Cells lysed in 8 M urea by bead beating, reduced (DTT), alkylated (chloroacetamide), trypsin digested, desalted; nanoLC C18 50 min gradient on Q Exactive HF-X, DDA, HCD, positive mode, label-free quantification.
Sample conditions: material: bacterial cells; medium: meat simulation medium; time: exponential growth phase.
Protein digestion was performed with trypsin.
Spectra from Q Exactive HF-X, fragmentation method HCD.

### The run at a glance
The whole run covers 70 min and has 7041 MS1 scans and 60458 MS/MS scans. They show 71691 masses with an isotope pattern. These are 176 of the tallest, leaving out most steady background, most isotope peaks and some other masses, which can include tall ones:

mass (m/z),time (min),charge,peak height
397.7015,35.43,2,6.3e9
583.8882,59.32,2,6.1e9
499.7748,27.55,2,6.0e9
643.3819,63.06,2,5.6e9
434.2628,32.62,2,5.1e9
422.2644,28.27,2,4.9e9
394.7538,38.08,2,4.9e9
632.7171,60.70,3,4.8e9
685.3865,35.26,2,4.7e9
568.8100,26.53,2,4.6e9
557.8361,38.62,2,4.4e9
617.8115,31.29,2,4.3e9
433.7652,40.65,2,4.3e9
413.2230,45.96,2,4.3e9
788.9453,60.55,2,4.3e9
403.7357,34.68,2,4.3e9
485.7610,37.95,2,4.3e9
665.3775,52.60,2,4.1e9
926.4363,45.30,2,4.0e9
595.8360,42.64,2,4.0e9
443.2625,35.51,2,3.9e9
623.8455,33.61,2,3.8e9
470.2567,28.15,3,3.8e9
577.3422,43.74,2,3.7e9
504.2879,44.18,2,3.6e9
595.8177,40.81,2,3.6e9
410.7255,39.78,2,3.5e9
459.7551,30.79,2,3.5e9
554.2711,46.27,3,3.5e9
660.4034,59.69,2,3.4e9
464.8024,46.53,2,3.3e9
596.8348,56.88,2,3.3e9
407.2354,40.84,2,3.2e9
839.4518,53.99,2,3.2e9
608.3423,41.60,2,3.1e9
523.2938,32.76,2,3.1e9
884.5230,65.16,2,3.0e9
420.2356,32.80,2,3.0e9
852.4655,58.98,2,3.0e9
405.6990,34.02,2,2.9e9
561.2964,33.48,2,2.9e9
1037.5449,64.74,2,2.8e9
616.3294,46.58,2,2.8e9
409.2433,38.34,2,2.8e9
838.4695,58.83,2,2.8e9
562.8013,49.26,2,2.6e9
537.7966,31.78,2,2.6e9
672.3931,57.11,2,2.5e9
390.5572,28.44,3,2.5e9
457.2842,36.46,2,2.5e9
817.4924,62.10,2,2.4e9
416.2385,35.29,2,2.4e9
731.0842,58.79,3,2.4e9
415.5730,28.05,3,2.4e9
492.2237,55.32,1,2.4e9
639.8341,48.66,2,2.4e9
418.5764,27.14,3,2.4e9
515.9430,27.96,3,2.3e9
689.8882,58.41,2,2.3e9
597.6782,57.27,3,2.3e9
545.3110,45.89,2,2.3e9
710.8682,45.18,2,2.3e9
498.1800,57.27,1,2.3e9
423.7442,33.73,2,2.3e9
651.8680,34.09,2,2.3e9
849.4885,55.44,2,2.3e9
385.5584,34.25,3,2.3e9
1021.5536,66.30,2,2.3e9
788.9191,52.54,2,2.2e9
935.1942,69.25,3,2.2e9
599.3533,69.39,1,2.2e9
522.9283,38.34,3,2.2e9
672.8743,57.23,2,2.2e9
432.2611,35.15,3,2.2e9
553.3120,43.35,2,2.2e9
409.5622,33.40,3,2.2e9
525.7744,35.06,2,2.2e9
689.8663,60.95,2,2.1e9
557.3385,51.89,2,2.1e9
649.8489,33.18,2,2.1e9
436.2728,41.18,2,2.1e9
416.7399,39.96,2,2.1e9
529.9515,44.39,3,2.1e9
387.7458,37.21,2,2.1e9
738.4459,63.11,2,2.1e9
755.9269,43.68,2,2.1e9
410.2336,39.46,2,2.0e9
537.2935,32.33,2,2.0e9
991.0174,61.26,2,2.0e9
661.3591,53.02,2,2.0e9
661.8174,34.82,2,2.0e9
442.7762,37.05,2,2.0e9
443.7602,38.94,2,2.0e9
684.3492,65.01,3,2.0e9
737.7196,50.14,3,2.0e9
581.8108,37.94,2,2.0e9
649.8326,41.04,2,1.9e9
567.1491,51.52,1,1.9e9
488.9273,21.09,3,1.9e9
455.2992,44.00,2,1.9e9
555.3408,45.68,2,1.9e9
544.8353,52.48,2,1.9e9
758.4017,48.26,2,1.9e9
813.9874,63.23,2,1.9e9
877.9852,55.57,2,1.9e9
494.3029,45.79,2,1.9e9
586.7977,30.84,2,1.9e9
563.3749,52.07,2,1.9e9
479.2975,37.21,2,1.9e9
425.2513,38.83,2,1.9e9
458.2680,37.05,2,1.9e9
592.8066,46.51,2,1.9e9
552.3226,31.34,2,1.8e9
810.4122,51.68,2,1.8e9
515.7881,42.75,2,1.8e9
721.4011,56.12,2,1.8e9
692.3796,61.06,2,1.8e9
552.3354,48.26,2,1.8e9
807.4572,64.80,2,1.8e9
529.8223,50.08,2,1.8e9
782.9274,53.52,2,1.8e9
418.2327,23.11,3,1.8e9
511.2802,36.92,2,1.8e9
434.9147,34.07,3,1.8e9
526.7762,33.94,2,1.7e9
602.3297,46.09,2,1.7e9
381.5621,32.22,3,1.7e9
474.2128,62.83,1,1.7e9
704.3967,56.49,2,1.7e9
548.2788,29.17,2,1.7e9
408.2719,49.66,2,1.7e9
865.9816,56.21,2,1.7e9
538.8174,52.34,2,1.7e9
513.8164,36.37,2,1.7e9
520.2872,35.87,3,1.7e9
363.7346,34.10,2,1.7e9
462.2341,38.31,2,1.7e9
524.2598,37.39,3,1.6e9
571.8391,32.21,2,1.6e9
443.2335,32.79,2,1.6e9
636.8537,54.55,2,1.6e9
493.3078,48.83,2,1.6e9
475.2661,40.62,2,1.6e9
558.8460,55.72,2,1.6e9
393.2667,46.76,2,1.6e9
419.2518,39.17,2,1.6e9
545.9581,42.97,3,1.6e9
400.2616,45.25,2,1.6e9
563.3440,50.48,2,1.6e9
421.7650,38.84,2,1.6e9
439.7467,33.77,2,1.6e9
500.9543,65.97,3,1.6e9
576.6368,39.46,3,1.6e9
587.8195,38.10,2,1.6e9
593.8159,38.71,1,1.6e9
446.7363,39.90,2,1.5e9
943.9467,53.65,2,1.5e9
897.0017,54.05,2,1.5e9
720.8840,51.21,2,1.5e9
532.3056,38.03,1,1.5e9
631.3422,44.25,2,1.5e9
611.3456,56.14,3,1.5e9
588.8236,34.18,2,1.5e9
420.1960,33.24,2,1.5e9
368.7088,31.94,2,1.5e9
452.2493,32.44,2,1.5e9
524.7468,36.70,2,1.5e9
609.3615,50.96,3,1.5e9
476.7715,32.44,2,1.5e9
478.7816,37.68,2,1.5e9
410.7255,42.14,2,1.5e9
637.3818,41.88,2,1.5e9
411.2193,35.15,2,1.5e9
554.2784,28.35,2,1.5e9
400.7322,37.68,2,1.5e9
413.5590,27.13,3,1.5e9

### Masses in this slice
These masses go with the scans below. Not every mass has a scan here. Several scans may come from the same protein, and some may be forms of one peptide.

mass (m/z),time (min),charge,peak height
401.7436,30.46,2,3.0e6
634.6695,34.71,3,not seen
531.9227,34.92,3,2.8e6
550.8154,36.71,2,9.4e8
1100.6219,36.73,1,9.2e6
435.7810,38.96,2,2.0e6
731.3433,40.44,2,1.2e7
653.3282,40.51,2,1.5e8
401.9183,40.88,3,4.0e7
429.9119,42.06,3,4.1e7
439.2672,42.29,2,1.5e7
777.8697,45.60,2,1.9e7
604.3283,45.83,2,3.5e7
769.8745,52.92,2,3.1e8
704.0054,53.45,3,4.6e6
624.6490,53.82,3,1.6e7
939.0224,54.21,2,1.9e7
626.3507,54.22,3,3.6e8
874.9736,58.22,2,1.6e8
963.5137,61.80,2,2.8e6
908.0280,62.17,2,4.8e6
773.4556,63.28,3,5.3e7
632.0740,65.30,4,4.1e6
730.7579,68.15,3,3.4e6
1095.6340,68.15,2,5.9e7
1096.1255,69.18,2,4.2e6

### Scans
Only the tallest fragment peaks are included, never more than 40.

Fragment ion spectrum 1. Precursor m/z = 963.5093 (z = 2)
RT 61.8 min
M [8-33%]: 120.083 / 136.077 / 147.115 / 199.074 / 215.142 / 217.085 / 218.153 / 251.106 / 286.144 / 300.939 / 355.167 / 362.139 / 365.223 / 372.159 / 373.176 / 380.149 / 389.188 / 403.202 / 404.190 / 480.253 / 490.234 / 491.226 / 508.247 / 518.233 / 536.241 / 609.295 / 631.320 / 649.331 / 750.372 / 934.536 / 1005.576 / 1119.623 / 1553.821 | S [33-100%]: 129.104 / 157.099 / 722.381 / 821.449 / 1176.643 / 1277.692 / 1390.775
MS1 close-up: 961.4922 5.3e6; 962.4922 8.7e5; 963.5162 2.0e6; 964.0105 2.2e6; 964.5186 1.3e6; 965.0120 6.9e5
Fragment ions: 147.115 [y1], 218.153 [y2], 365.223 [y3], 480.253 [y4], 609.295 [y5], 722.381 [y6], 821.449 [y7], 934.536 [y8], 1005.576 [y9], 1119.623 [y10], 1176.643 [y11], 1277.692 [y12], 1390.775 [y13], 157.099 [b2], 286.144 [b3], 373.176 [b4], 536.241 [b5], 649.331 [b6], 750.372 [b7], 355.167 [b4-H2O], 518.233 [b5-H2O], 631.320 [b6-H2O], 129.104 [a2], 508.247 [a5], 199.074 [internal ES-H2O], 215.142 [internal LT], 217.085 [internal ES], 251.106 [internal SY], 362.139 [internal ESY-H2O], 380.149 [internal ESY], 120.083 [imm F], 136.077 [imm Y]
Possible identities:
1. GVESYLTGNALVLEDFAK (confidence 99%)
Source protein: Membrane transport protein MMPL domain-containing protein (CNY62_04670, A0A291BX12)

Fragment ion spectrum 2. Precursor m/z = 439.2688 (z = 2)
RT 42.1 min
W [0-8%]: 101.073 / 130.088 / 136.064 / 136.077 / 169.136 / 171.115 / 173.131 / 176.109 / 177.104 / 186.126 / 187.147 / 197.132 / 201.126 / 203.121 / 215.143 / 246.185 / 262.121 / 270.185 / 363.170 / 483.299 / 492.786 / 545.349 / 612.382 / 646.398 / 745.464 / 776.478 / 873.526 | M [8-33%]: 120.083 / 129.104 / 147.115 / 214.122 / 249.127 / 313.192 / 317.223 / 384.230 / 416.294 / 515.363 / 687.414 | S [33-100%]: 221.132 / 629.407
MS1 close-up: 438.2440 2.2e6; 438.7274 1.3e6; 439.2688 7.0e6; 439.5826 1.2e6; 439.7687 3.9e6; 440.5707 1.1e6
Fragment ions: 147.115 [y1], 246.185 [y2], 317.223 [y3], 416.294 [y4], 515.363 [y5], 629.407 [y6], 776.478 [y7], 249.127 [b2], 363.170 [b3], 129.104 [y1-H2O], 130.088 [y1-NH3], 612.382 [y6-NH3], 221.132 [a2], 171.115 [internal VA], 186.126 [internal NV-CO], 214.122 [internal NV], 262.121 [internal FN], 270.185 [internal VVA], 313.192 [internal NVV], 384.230 [internal NVVA], 120.083 [imm F]
Possible identities:
1. TFNVVAVK (confidence 99%)
Source protein: Chaperonin GroEL (groL, A0A1D2LTB7)

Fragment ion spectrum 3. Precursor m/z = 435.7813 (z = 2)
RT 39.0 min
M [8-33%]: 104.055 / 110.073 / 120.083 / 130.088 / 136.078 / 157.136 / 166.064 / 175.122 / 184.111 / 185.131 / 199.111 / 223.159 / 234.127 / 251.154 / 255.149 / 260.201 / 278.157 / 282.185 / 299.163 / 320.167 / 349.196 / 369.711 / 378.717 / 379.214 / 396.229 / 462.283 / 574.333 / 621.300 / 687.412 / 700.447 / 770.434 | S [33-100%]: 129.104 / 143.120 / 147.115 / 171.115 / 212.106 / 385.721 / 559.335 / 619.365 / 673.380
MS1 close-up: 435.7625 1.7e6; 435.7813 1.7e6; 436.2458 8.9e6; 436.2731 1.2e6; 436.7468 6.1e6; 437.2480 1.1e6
Fragment ions: 147.115 [y1], 260.201 [y2], 700.447 [y8], 171.115 [b1], 130.088 [y1-NH3], 143.120 [a1]
Possible identities:
1. [+57.0215]-LGGGVAVIK (confidence 30%)
2. something unlisted (confidence 70%)
Source protein: Chaperonin GroEL (groL, A0A1D2LTB7), if the peptide is right

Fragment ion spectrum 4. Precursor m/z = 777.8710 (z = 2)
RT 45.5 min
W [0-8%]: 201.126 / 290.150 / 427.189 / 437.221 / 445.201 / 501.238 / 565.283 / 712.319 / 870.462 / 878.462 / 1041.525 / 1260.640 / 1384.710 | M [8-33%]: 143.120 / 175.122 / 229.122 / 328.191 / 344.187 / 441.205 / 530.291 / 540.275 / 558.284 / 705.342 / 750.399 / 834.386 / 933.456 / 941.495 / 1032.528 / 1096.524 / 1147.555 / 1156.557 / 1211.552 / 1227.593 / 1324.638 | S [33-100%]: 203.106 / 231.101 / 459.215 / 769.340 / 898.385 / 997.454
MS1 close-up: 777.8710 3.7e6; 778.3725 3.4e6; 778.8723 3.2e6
Fragment ions: 175.122 [y1], 290.150 [y2], 437.221 [y3], 565.283 [y4], 712.319 [y5], 769.340 [y6], 898.385 [y7], 997.454 [y8], 1096.524 [y9], 1211.552 [y10], 1324.638 [y11], 231.101 [b2], 344.187 [b3], 459.215 [b4], 558.284 [b5], 705.342 [y6-CH4SO], 834.386 [y7-CH4SO], 933.456 [y8-CH4SO], 1032.528 [y9-CH4SO], 1147.555 [y10-CH4SO], 1260.640 [y11-CH4SO], 441.205 [b4-H2O], 540.275 [b5-H2O], 203.106 [a2], 530.291 [a5], 201.126 [internal LD-CO], 229.122 [internal LD], 328.191 [internal LDV]
Possible identities:
1. TELDVVEGM[+15.9949]QFDR (confidence 99%)
Source protein: Chaperonin GroEL (groL, A0A1D2LTB7)

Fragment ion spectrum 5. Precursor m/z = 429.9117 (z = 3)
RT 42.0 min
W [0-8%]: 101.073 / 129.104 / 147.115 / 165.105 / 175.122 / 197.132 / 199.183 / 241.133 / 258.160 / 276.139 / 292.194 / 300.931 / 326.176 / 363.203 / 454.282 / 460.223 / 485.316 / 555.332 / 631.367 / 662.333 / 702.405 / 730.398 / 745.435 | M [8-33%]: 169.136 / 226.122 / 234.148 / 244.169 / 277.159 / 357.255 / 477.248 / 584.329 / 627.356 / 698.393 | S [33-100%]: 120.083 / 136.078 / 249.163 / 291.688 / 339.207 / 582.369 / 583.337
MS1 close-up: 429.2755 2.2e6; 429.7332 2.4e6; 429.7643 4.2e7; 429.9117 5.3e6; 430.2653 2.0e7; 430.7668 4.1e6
Fragment ions: 175.122 [y1], 363.203 [y3], 477.248 [y4], 627.356 [b5], 698.393 [b6], 258.160 [y2-H2O], 460.223 [y4-NH3]
Possible identities:
1. LRIEDALNSTR (confidence 90%)
Source protein: Chaperonin GroEL (groL, A0A1D2LTB7)
Likely interfering peptide: LYPQLPK (2+), giving 147.115 [y1], 244.169 [y2], 277.159 [b2], 357.255 [y3], 485.316 [y4], 582.369 [y5], 745.435 [y6]

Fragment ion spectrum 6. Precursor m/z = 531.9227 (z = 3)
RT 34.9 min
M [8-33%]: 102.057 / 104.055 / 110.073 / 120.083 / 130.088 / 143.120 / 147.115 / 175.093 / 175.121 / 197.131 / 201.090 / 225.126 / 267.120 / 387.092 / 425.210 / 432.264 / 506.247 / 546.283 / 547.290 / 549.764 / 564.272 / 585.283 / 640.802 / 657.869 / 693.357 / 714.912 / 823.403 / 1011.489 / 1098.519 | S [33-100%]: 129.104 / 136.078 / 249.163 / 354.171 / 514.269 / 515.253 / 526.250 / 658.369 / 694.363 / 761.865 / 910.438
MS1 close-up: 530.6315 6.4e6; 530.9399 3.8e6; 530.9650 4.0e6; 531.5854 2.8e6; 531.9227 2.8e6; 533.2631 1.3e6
Fragment ions: 147.115 [y1], 432.264 [y3], 547.290 [y4], 694.363 [y5], 823.403 [y6], 910.438 [y7], 1011.489 [y8], 506.247 [y8(2+)], 1098.519 [y9], 549.764 [y9(2+)], 585.283 [y10(2+)], 761.865 [y13(2+)], 425.210 [b4], 129.104 [y1-H2O], 130.088 [y1-NH3], 640.802 [y11-H2O(2+)], 526.250 [precursor-NH3(3+)], 197.131 [internal Q[-17.0265]L-CO], 201.090 [internal EA], 225.126 [internal Q[-17.0265]L], 354.171 [internal Q[-17.0265]LE], 102.057 [imm E], 120.083 [imm F]
Possible identities:
1. AQ[-17.0265]LEASTSEFDREK (confidence 70%)
2. something unlisted (confidence 30%)
Source protein: Chaperonin GroEL (groL, A0A1D2LTB7), if the peptide is right

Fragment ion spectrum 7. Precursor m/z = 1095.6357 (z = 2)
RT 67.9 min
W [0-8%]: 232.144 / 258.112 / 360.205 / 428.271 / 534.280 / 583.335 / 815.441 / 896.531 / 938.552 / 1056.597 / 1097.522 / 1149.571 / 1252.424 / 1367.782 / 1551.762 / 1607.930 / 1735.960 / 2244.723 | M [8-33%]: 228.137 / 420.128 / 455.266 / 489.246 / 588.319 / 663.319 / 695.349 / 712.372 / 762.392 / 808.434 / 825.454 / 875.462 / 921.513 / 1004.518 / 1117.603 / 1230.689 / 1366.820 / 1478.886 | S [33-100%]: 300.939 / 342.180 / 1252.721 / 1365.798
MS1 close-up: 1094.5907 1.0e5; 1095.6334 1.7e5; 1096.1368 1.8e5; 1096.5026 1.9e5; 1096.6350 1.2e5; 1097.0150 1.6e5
Fragment ions: 232.144 [y2], 360.205 [y3], 489.246 [y4], 588.319 [y5], 815.441 [y7], 1056.597 [y9], 1252.721 [y11], 1365.798 [y12], 1478.886 [y13], 1607.930 [y14], 1735.960 [y15], 228.137 [b2], 342.180 [b3], 455.266 [b4], 583.335 [b5], 712.372 [b6], 825.454 [b7], 938.552 [b8], 695.349 [b6-NH3], 808.434 [b7-NH3], 921.513 [b8-NH3], 258.112 [internal QE]
Possible identities:
1. INNIQEILPVLQQVVEQGR (confidence 99%)
Source protein: Chaperonin GroEL (groL, A0A1D2LTB7)

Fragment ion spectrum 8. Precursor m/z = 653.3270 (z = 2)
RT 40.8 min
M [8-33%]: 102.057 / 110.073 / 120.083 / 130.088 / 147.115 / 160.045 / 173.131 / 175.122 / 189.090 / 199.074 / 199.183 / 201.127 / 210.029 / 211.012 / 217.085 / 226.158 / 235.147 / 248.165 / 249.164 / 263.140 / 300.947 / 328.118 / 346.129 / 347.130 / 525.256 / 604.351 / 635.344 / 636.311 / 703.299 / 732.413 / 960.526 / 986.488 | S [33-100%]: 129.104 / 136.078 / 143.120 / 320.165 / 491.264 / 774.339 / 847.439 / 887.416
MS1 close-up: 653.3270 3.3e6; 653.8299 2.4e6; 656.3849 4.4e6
Fragment ions: 175.122 [y1], 491.264 [y5], 604.351 [y6], 732.413 [y7], 847.439 [y8], 960.526 [y9], 217.085 [b2], 346.129 [b3], 199.074 [b2-H2O], 328.118 [b3-H2O], 189.090 [a2], 102.057 [imm E]
Possible identities:
1. DTELDQLGTASR (confidence 99%)
Source protein: Chaperonin GroEL (groL, A0A1D2LTB7)

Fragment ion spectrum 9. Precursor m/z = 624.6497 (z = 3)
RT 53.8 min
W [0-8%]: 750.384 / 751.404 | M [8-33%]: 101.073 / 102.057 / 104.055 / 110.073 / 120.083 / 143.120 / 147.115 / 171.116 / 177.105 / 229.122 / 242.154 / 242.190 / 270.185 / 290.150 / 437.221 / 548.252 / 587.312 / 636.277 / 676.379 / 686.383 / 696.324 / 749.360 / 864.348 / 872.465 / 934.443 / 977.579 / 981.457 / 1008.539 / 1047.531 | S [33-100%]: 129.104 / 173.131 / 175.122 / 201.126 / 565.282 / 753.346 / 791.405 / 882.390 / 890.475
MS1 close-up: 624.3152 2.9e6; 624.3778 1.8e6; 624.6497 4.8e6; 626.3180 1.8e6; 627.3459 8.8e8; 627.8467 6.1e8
Fragment ions: 175.122 [y1], 290.150 [y2], 437.221 [y3], 565.282 [y4], 696.324 [y5], 753.346 [y6], 882.390 [y7], 981.457 [y8], 676.379 [b6], 791.405 [b7], 890.475 [b8], 548.252 [y4-NH3], 872.465 [b8-H2O], 177.105 [a2], 201.126 [internal LD-CO], 229.122 [internal LD], 101.073 [imm Q], 102.057 [imm E], 104.055 [imm M], 120.083 [imm F]
Possible identities:
1. GFKTELDVVEGMQFDR via the M+1 peak (confidence 99%)
Source protein: Chaperonin GroEL (groL, A0A1D2LTB7)

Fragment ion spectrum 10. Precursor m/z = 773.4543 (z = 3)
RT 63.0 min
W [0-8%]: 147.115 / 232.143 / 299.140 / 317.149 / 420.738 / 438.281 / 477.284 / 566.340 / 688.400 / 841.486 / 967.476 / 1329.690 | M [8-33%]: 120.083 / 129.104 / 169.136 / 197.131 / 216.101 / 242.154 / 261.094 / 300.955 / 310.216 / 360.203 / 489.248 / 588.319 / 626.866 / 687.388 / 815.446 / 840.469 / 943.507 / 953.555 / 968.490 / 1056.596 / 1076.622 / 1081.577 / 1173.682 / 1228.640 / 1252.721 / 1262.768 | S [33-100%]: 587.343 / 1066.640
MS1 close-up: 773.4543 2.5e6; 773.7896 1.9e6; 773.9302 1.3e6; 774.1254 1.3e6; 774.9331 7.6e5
Against scan 7, the neutral mass is about 128.08 Da heavier. The peaks in common include scan 7's y2, y3, y4, y5, y7, y9 and y11. Moved by the same mass: scan 7's b6 to 840.469 (b7 here), b7 to 953.555 (b8 here), b8 to 1066.640 (b9 here).
Fragment ions: 232.143 [y2], 360.203 [y3], 489.248 [y4], 588.319 [y5], 687.388 [y6], 815.446 [y7], 943.507 [y8], 1056.596 [y9], 1252.721 [y11], 626.866 [y11(2+)], 840.469 [b7], 420.738 [b7(2+)], 953.555 [b8], 477.284 [b8(2+)], 1066.640 [b9], 1262.768 [b11], 566.340 [b5-NH3], 169.136 [internal PV-CO], 197.131 [internal PV], 242.154 [internal IQ], 310.216 [internal LPV]
Possible identities:
1. KINNIQEILPVLQQVVEQGR (confidence 99%)
Source protein: Chaperonin GroEL (groL, A0A1D2LTB7)

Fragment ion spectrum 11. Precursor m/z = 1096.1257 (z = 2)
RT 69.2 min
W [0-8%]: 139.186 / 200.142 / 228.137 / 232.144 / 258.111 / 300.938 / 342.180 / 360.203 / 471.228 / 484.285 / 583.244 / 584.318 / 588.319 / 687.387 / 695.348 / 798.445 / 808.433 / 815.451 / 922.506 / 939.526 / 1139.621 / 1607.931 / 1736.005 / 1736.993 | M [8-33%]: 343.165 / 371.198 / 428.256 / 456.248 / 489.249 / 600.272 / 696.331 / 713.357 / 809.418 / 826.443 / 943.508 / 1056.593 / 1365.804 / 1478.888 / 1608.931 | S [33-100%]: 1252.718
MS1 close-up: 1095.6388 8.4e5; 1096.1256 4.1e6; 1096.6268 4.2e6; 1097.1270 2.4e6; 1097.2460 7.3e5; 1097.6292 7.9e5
Relative to scan 7, this peptide measures about 0.98 Da heavier. Recurring here: that scan's y4, y5, y7, y9, y11, y12, y13 and y14. Moved by the same mass: that scan's b3 to 343.165, b4 to 456.248, b5 to 584.318, b6 to 713.357, b7 to 826.443.
Fragment ions: 232.144 [y2], 360.203 [y3], 489.249 [y4], 588.319 [y5], 687.387 [y6], 815.451 [y7], 943.508 [y8], 1056.593 [y9], 1252.718 [y11], 1365.804 [y12], 1478.888 [y13], 1607.931 [y14], 1736.005 [y15], 228.137 [b2], 343.165 [b3], 456.248 [b4], 584.318 [b5], 713.357 [b6], 826.443 [b7], 939.526 [b8], 695.348 [b6-H2O], 696.331 [b6-NH3], 808.433 [b7-H2O], 809.418 [b7-NH3], 922.506 [b8-NH3], 200.142 [a2], 428.256 [a4], 798.445 [a7], 258.111 [internal QE], 371.198 [internal IQE], 471.228 [internal NN[+0.9840]IQ], 484.285 [internal IQEI], 1608.931 [y14 isotope]
Possible identities:
1. INN[+0.9840]IQEILPVLQQVVEQGR (confidence 95%)
Source protein: Chaperonin GroEL (groL, A0A1D2LTB7)

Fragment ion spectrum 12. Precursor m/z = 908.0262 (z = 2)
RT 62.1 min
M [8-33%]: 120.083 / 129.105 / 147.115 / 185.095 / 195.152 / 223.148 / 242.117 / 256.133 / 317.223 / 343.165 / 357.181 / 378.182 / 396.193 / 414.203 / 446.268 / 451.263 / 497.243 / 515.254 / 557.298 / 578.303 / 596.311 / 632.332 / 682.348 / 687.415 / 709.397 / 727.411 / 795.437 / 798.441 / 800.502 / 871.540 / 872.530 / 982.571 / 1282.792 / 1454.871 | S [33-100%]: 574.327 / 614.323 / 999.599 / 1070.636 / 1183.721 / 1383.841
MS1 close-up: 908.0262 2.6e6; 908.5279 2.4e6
Fragment ions: 147.115 [y1], 317.223 [y3], 446.268 [y4], 574.327 [y5], 687.415 [y6], 800.502 [y7], 871.540 [y8], 999.599 [y9], 1070.636 [y10], 1183.721 [y11], 1282.792 [y12], 1383.841 [y13], 1454.871 [y14], 632.332 [b7], 129.105 [y1-H2O], 557.298 [y5-NH3], 982.571 [y9-NH3], 242.117 [b3-H2O], 343.165 [b4-H2O], 414.203 [b5-H2O], 515.254 [b6-H2O], 614.323 [b7-H2O], 727.411 [b8-H2O], 798.441 [b9-H2O]
Possible identities:
1. GTTTATVLAQALIQEGLK (confidence 99%)
Source protein: Chaperonin GroEL (groL, A0A1D2LTB7)

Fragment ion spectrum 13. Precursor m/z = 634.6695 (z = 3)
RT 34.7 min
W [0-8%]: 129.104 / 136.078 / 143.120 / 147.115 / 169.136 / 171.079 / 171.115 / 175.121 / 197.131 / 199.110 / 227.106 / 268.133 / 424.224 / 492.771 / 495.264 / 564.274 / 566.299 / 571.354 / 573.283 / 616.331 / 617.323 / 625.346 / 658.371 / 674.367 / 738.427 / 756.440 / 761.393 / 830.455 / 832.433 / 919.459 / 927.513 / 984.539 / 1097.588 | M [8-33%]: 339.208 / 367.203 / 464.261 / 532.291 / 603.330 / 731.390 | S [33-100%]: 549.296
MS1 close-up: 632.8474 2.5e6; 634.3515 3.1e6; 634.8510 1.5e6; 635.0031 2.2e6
Fragment ions: 147.115 [y1], 761.393 [y7], 832.433 [y8], 919.459 [y9], 573.283 [y11(2+)], 756.440 [b7], 129.104 [y1-H2O], 564.274 [y11-H2O(2+)], 625.346 [b6-H2O], 738.427 [b7-H2O]
Possible identities:
1. EKGQISLPESAQSEQAAK via the M+1 peak (confidence 60%)
2. something unlisted (confidence 40%)
Source protein: Membrane transport protein MMPL domain-containing protein (CNY62_04670, A0A291BX12), if the peptide is right

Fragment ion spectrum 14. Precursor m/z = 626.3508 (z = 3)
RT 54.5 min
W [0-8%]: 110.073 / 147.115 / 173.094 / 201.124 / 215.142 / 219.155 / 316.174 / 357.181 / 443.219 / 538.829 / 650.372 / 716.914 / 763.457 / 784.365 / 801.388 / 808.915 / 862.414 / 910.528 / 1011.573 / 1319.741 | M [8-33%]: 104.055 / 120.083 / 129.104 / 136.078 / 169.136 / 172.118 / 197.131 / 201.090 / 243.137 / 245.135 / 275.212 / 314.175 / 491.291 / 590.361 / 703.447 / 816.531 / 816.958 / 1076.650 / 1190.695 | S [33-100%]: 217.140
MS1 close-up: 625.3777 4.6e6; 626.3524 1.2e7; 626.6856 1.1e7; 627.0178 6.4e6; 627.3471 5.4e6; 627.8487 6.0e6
Fragment ions: 147.115 [y1], 275.212 [y2], 491.291 [y4], 590.361 [y5], 703.447 [y6], 816.531 [y7], 1076.650 [y9], 538.829 [y9(2+)], 1190.695 [y10], 1319.741 [y11], 716.914 [y12(2+)], 816.958 [y14(2+)], 245.135 [b2], 316.174 [b3], 801.388 [b7], 129.104 [y1-H2O], 784.365 [b7-NH3], 217.140 [a2], 173.094 [internal AE-CO], 201.090 [internal AE], 201.124 [internal VT], 215.142 [internal EL-CO], 243.137 [internal EL], 314.175 [internal IAE], 357.181 [internal LEN], 443.219 [internal AELE], 104.055 [imm M], 136.078 [imm Y]
Possible identities:
1. MIAELENPYILVTDKK (confidence 99%)
Source protein: Chaperonin GroEL (groL, A0A1D2LTB7)

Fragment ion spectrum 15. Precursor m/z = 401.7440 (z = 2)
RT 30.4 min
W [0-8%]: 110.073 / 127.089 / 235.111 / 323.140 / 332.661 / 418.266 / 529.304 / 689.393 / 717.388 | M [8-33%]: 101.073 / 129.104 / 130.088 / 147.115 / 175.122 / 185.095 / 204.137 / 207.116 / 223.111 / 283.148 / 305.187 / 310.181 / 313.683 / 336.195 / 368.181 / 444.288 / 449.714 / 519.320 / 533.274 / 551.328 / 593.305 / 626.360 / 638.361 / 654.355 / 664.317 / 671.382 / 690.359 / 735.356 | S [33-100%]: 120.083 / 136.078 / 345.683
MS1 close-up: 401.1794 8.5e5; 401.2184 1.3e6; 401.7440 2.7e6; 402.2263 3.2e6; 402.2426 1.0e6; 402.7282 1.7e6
Fragment ions: 147.115 [y1], 204.137 [y2], 305.187 [y3], 519.320 [y5], 689.393 [y7], 129.104 [y1-H2O], 130.088 [y1-NH3], 671.382 [y7-H2O], 336.195 [y7-H2O(2+)], 638.361 [b7-H2O]
Possible identities:
1. IST[-18.0106]TITGK (confidence 60%)
2. IS[-18.0106]TTITGK (confidence 25%)
3. something unlisted (confidence 15%)
The fragments leave the site open.
Source protein: Chaperonin GroEL (groL, A0A1D2LTB7)

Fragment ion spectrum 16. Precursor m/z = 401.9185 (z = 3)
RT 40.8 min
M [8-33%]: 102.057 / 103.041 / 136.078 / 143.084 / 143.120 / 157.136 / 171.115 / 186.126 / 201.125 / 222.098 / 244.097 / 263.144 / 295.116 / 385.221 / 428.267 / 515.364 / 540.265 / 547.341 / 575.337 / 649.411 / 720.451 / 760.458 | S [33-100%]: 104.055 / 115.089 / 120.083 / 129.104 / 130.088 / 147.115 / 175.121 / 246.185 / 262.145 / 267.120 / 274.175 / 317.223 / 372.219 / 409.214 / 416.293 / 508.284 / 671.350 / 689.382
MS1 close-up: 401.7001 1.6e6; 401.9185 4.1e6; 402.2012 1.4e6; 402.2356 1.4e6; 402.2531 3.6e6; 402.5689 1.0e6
Against scan 2, the neutral mass is about 326.21 Da heavier. Shared peaks include that scan's y1, y2, y3, y4 and y5. Moved by the same mass: scan 2's b2 to 575.337 (b5 here), b3 to 689.382 (b6 here).
Fragment ions: 147.115 [y1], 246.185 [y2], 317.223 [y3], 416.293 [y4], 515.364 [y5], 428.267 [b4], 575.337 [b5], 689.382 [b6], 129.104 [y1-H2O], 130.088 [y1-NH3], 547.341 [a5], 143.120 [internal VA-CO], 171.115 [internal VA], 120.083 [imm F]
Possible identities:
1. LRGTFNVVAVK (confidence 65%)
2. IRGTFNVVAVK (confidence 35%)
Mass alone cannot separate the I and L versions.
Source protein: Chaperonin GroEL (groL, A0A1D2LTB7)

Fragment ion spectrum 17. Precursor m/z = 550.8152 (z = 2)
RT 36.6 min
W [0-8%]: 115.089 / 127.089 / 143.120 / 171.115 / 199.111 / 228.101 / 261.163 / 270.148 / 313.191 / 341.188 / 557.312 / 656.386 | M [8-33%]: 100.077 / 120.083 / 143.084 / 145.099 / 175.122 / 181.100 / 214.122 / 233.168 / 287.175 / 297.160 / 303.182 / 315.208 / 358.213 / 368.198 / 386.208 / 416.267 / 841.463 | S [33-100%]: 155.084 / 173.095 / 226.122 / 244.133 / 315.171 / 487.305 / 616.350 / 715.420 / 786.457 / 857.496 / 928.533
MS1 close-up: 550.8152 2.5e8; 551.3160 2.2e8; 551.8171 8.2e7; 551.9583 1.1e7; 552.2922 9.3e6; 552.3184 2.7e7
Fragment ions: 175.122 [y1], 303.182 [y2], 416.267 [y3], 487.305 [y4], 616.350 [y5], 715.420 [y6], 358.213 [y6(2+)], 786.457 [y7], 857.496 [y8], 928.533 [y9], 173.095 [b2], 244.133 [b3], 315.171 [b4], 386.208 [b5], 155.084 [b2-H2O], 226.122 [b3-H2O], 297.160 [b4-H2O], 368.198 [b5-H2O], 145.099 [a2], 287.175 [a4], 115.089 [internal AA-CO], 143.084 [internal AA], 143.120 [internal AV-CO], 171.115 [internal AV], 214.122 [internal AAA], 313.191 [internal ALQ]
Possible identities:
1. ATAAAVEALQR (confidence 99%)
Source protein: Chaperonin GroEL (groL, A0A1D2LTB7)
Likely interfering peptide: LFGQVNQPAK (2+), giving 261.163 [b2], 315.208 [y3], 557.312 [y5], 656.386 [y6], 841.463 [y8]

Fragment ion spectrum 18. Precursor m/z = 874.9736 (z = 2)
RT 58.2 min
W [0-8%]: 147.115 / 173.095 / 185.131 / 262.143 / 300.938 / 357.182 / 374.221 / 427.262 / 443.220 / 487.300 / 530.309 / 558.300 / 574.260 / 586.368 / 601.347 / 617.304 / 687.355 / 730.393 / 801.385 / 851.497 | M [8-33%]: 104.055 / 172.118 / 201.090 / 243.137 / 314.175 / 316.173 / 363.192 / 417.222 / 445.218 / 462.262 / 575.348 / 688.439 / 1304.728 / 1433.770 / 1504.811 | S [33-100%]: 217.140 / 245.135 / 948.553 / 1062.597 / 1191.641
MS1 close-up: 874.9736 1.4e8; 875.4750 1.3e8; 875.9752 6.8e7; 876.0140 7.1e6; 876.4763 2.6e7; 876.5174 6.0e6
Compared with scan 14, the neutral mass is about 128.10 Da lighter. Shared peaks include scan 14's b2, b3, b7 and y1. Shifted by that mass: scan 14's y4 to 363.192 (y3 here), y5 to 462.262 (y4 here), y6 to 575.348 (y5 here), y7 to 688.439 (y6 here), y9 to 948.553 (y8 here).
Fragment ions: 147.115 [y1], 262.143 [y2], 363.192 [y3], 462.262 [y4], 575.348 [y5], 688.439 [y6], 851.497 [y7], 948.553 [y8], 1062.597 [y9], 1191.641 [y10], 1304.728 [y11], 1433.770 [y12], 1504.811 [y13], 245.135 [b2], 316.173 [b3], 445.218 [b4], 558.300 [b5], 801.385 [b7], 217.140 [a2], 417.222 [a4], 530.309 [a5], 173.095 [internal AE-CO], 185.131 [internal IA], 201.090 [internal AE], 243.137 [internal EL], 314.175 [internal IAE], 357.182 [internal LEN], 427.262 [internal IAEL], 443.220 [internal AELE], 487.300 [internal PYIL], 586.368 [internal PYILV], 104.055 [imm M]
Possible identities:
1. MIAELENPYILVTDK (confidence 99%)
Source protein: Chaperonin GroEL (groL, A0A1D2LTB7)

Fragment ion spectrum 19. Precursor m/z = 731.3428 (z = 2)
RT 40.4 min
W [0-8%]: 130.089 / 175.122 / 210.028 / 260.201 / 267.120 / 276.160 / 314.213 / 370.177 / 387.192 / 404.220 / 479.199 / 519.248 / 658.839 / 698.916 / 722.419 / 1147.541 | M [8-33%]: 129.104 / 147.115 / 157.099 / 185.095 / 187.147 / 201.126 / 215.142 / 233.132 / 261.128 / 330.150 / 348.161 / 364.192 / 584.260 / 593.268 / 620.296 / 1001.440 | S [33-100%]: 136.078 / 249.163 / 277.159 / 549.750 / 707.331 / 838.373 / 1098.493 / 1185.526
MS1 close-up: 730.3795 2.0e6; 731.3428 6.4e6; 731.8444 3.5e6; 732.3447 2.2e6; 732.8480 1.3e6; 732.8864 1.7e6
Fragment ions: 147.115 [y1], 276.160 [y2], 404.220 [y3], 519.248 [y4], 620.296 [y5], 707.331 [y6], 838.373 [y7], 1001.440 [y8], 1098.493 [y9], 549.750 [y9(2+)], 1185.526 [y10], 593.268 [y10(2+)], 277.159 [b2], 364.192 [b3], 129.104 [y1-H2O], 130.089 [y1-NH3], 387.192 [y3-NH3], 584.260 [y10-H2O(2+)], 249.163 [a2], 157.099 [internal SP-CO], 185.095 [internal SP], 201.126 [internal LS], 233.132 [internal PY-CO], 261.128 [internal PY], 330.150 [internal SPY-H2O], 348.161 [internal SPY], 479.199 [internal SPYM], 136.078 [imm Y]
Possible identities:
1. YLSPYMSTDQEK (confidence 99%)
Source protein: Chaperonin GroEL (groL, A0A1D2LTB7)

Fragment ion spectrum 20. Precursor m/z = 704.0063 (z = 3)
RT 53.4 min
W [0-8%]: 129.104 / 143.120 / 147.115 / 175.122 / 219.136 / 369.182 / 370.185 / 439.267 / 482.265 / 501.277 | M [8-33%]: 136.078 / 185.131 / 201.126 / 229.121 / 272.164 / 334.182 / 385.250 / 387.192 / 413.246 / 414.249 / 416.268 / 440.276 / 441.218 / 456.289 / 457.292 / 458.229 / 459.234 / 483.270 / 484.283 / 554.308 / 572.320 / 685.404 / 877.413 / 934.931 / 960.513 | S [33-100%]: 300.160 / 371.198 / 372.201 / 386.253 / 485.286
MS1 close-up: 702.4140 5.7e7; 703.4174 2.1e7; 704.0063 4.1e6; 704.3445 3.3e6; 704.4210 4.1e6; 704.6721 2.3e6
Fragment ions: no assignments
Possible identities: unassigned

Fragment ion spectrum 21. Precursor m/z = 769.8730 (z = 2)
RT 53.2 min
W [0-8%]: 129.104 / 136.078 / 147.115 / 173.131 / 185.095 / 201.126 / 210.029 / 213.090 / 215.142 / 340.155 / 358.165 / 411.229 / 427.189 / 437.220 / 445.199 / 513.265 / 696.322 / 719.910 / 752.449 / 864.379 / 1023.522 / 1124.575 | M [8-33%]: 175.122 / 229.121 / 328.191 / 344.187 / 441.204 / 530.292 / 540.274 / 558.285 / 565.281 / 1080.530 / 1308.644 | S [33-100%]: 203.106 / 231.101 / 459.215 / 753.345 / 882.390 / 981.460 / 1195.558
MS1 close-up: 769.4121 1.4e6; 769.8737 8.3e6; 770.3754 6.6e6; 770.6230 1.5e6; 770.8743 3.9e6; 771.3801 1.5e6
Relative to scan 4, this peptide measures about 16.00 Da lighter. The peaks in common include scan 4's b2, b3, b4, b5, y1, y3 and y4. Moved by the same mass: that scan's y5 to 696.322, y6 to 753.345, y7 to 882.390, y8 to 981.460, y9 to 1080.530.
Fragment ions: 175.122 [y1], 437.220 [y3], 565.281 [y4], 696.322 [y5], 753.345 [y6], 882.390 [y7], 981.460 [y8], 1080.530 [y9], 1195.558 [y10], 1308.644 [y11], 231.101 [b2], 344.187 [b3], 459.215 [b4], 558.285 [b5], 864.379 [y7-H2O], 213.090 [b2-H2O], 441.204 [b4-H2O], 540.274 [b5-H2O], 203.106 [a2], 530.292 [a5], 201.126 [internal LD-CO], 229.121 [internal LD], 328.191 [internal LDV], 340.155 [internal ELD-H2O], 358.165 [internal ELD]
Possible identities:
1. TELDVVEGMQFDR (confidence 99%)
Source protein: Chaperonin GroEL (groL, A0A1D2LTB7)

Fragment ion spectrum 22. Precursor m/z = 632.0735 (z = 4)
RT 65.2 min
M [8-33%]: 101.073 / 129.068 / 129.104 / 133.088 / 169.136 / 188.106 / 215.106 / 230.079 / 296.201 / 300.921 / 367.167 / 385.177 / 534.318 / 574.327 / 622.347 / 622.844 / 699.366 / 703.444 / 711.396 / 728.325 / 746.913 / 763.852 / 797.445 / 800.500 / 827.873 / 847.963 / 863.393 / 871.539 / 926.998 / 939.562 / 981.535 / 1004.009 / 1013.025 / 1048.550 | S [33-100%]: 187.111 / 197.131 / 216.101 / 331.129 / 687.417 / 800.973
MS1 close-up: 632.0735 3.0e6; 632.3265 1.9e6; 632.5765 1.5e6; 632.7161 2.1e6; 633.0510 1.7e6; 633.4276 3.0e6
Fragment ions: no assignments
Possible identities: not identified

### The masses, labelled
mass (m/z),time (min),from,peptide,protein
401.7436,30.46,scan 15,IST[-18.0106]TITGK (site uncertain),groL
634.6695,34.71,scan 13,EKGQISLPESAQSEQAAK via the M+1 peak (uncertain),"Membrane transport protein MMPL domain-containing protein (A0A291BX12), if the peptide is right"
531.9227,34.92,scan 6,AQ[-17.0265]LEASTSEFDREK (uncertain),"groL, if the peptide is right"
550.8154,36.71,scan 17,ATAAAVEALQR,groL
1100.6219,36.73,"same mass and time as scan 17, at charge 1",ATAAAVEALQR,groL
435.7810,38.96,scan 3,[+57.0215]-LGGGVAVIK (only a guess),"groL, if the peptide is right"
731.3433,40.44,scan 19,YLSPYMSTDQEK,groL
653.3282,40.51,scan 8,DTELDQLGTASR,groL
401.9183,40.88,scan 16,LRGTFNVVAVK (I or L uncertain),groL
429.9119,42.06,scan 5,LRIEDALNSTR,groL
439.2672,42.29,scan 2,TFNVVAVK,groL
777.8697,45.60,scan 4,TELDVVEGM[+15.9949]QFDR,groL
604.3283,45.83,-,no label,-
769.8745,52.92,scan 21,TELDVVEGMQFDR,groL
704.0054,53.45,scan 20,no label,-
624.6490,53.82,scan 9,GFKTELDVVEGMQFDR via the M+1 peak,groL
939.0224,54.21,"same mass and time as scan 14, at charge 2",MIAELENPYILVTDKK,groL
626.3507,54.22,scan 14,MIAELENPYILVTDKK,groL
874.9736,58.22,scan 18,MIAELENPYILVTDK,groL
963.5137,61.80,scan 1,GVESYLTGNALVLEDFAK,Membrane transport protein MMPL domain-containing protein (A0A291BX12)
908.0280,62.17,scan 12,GTTTATVLAQALIQEGLK,groL
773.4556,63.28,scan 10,KINNIQEILPVLQQVVEQGR,groL
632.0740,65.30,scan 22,no label,-
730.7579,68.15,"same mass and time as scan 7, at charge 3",INNIQEILPVLQQVVEQGR,groL
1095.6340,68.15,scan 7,INNIQEILPVLQQVVEQGR,groL
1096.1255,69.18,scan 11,INN[+0.9840]IQEILPVLQQVVEQGR,groL

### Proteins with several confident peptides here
- Scans 2, 4, 5, 7, 8, 9, 10, 11, 12, 14, 15, 16, 17, 18, 19 and 21: 14 peptides of Chaperonin GroEL (groL, A0A1D2LTB7). These scans cover residues 87-104, 122-140, 180-195, 197-243, 265-275, 309-320 and 392-402 of its 542 residues. Scans 3 and 6 may belong here too.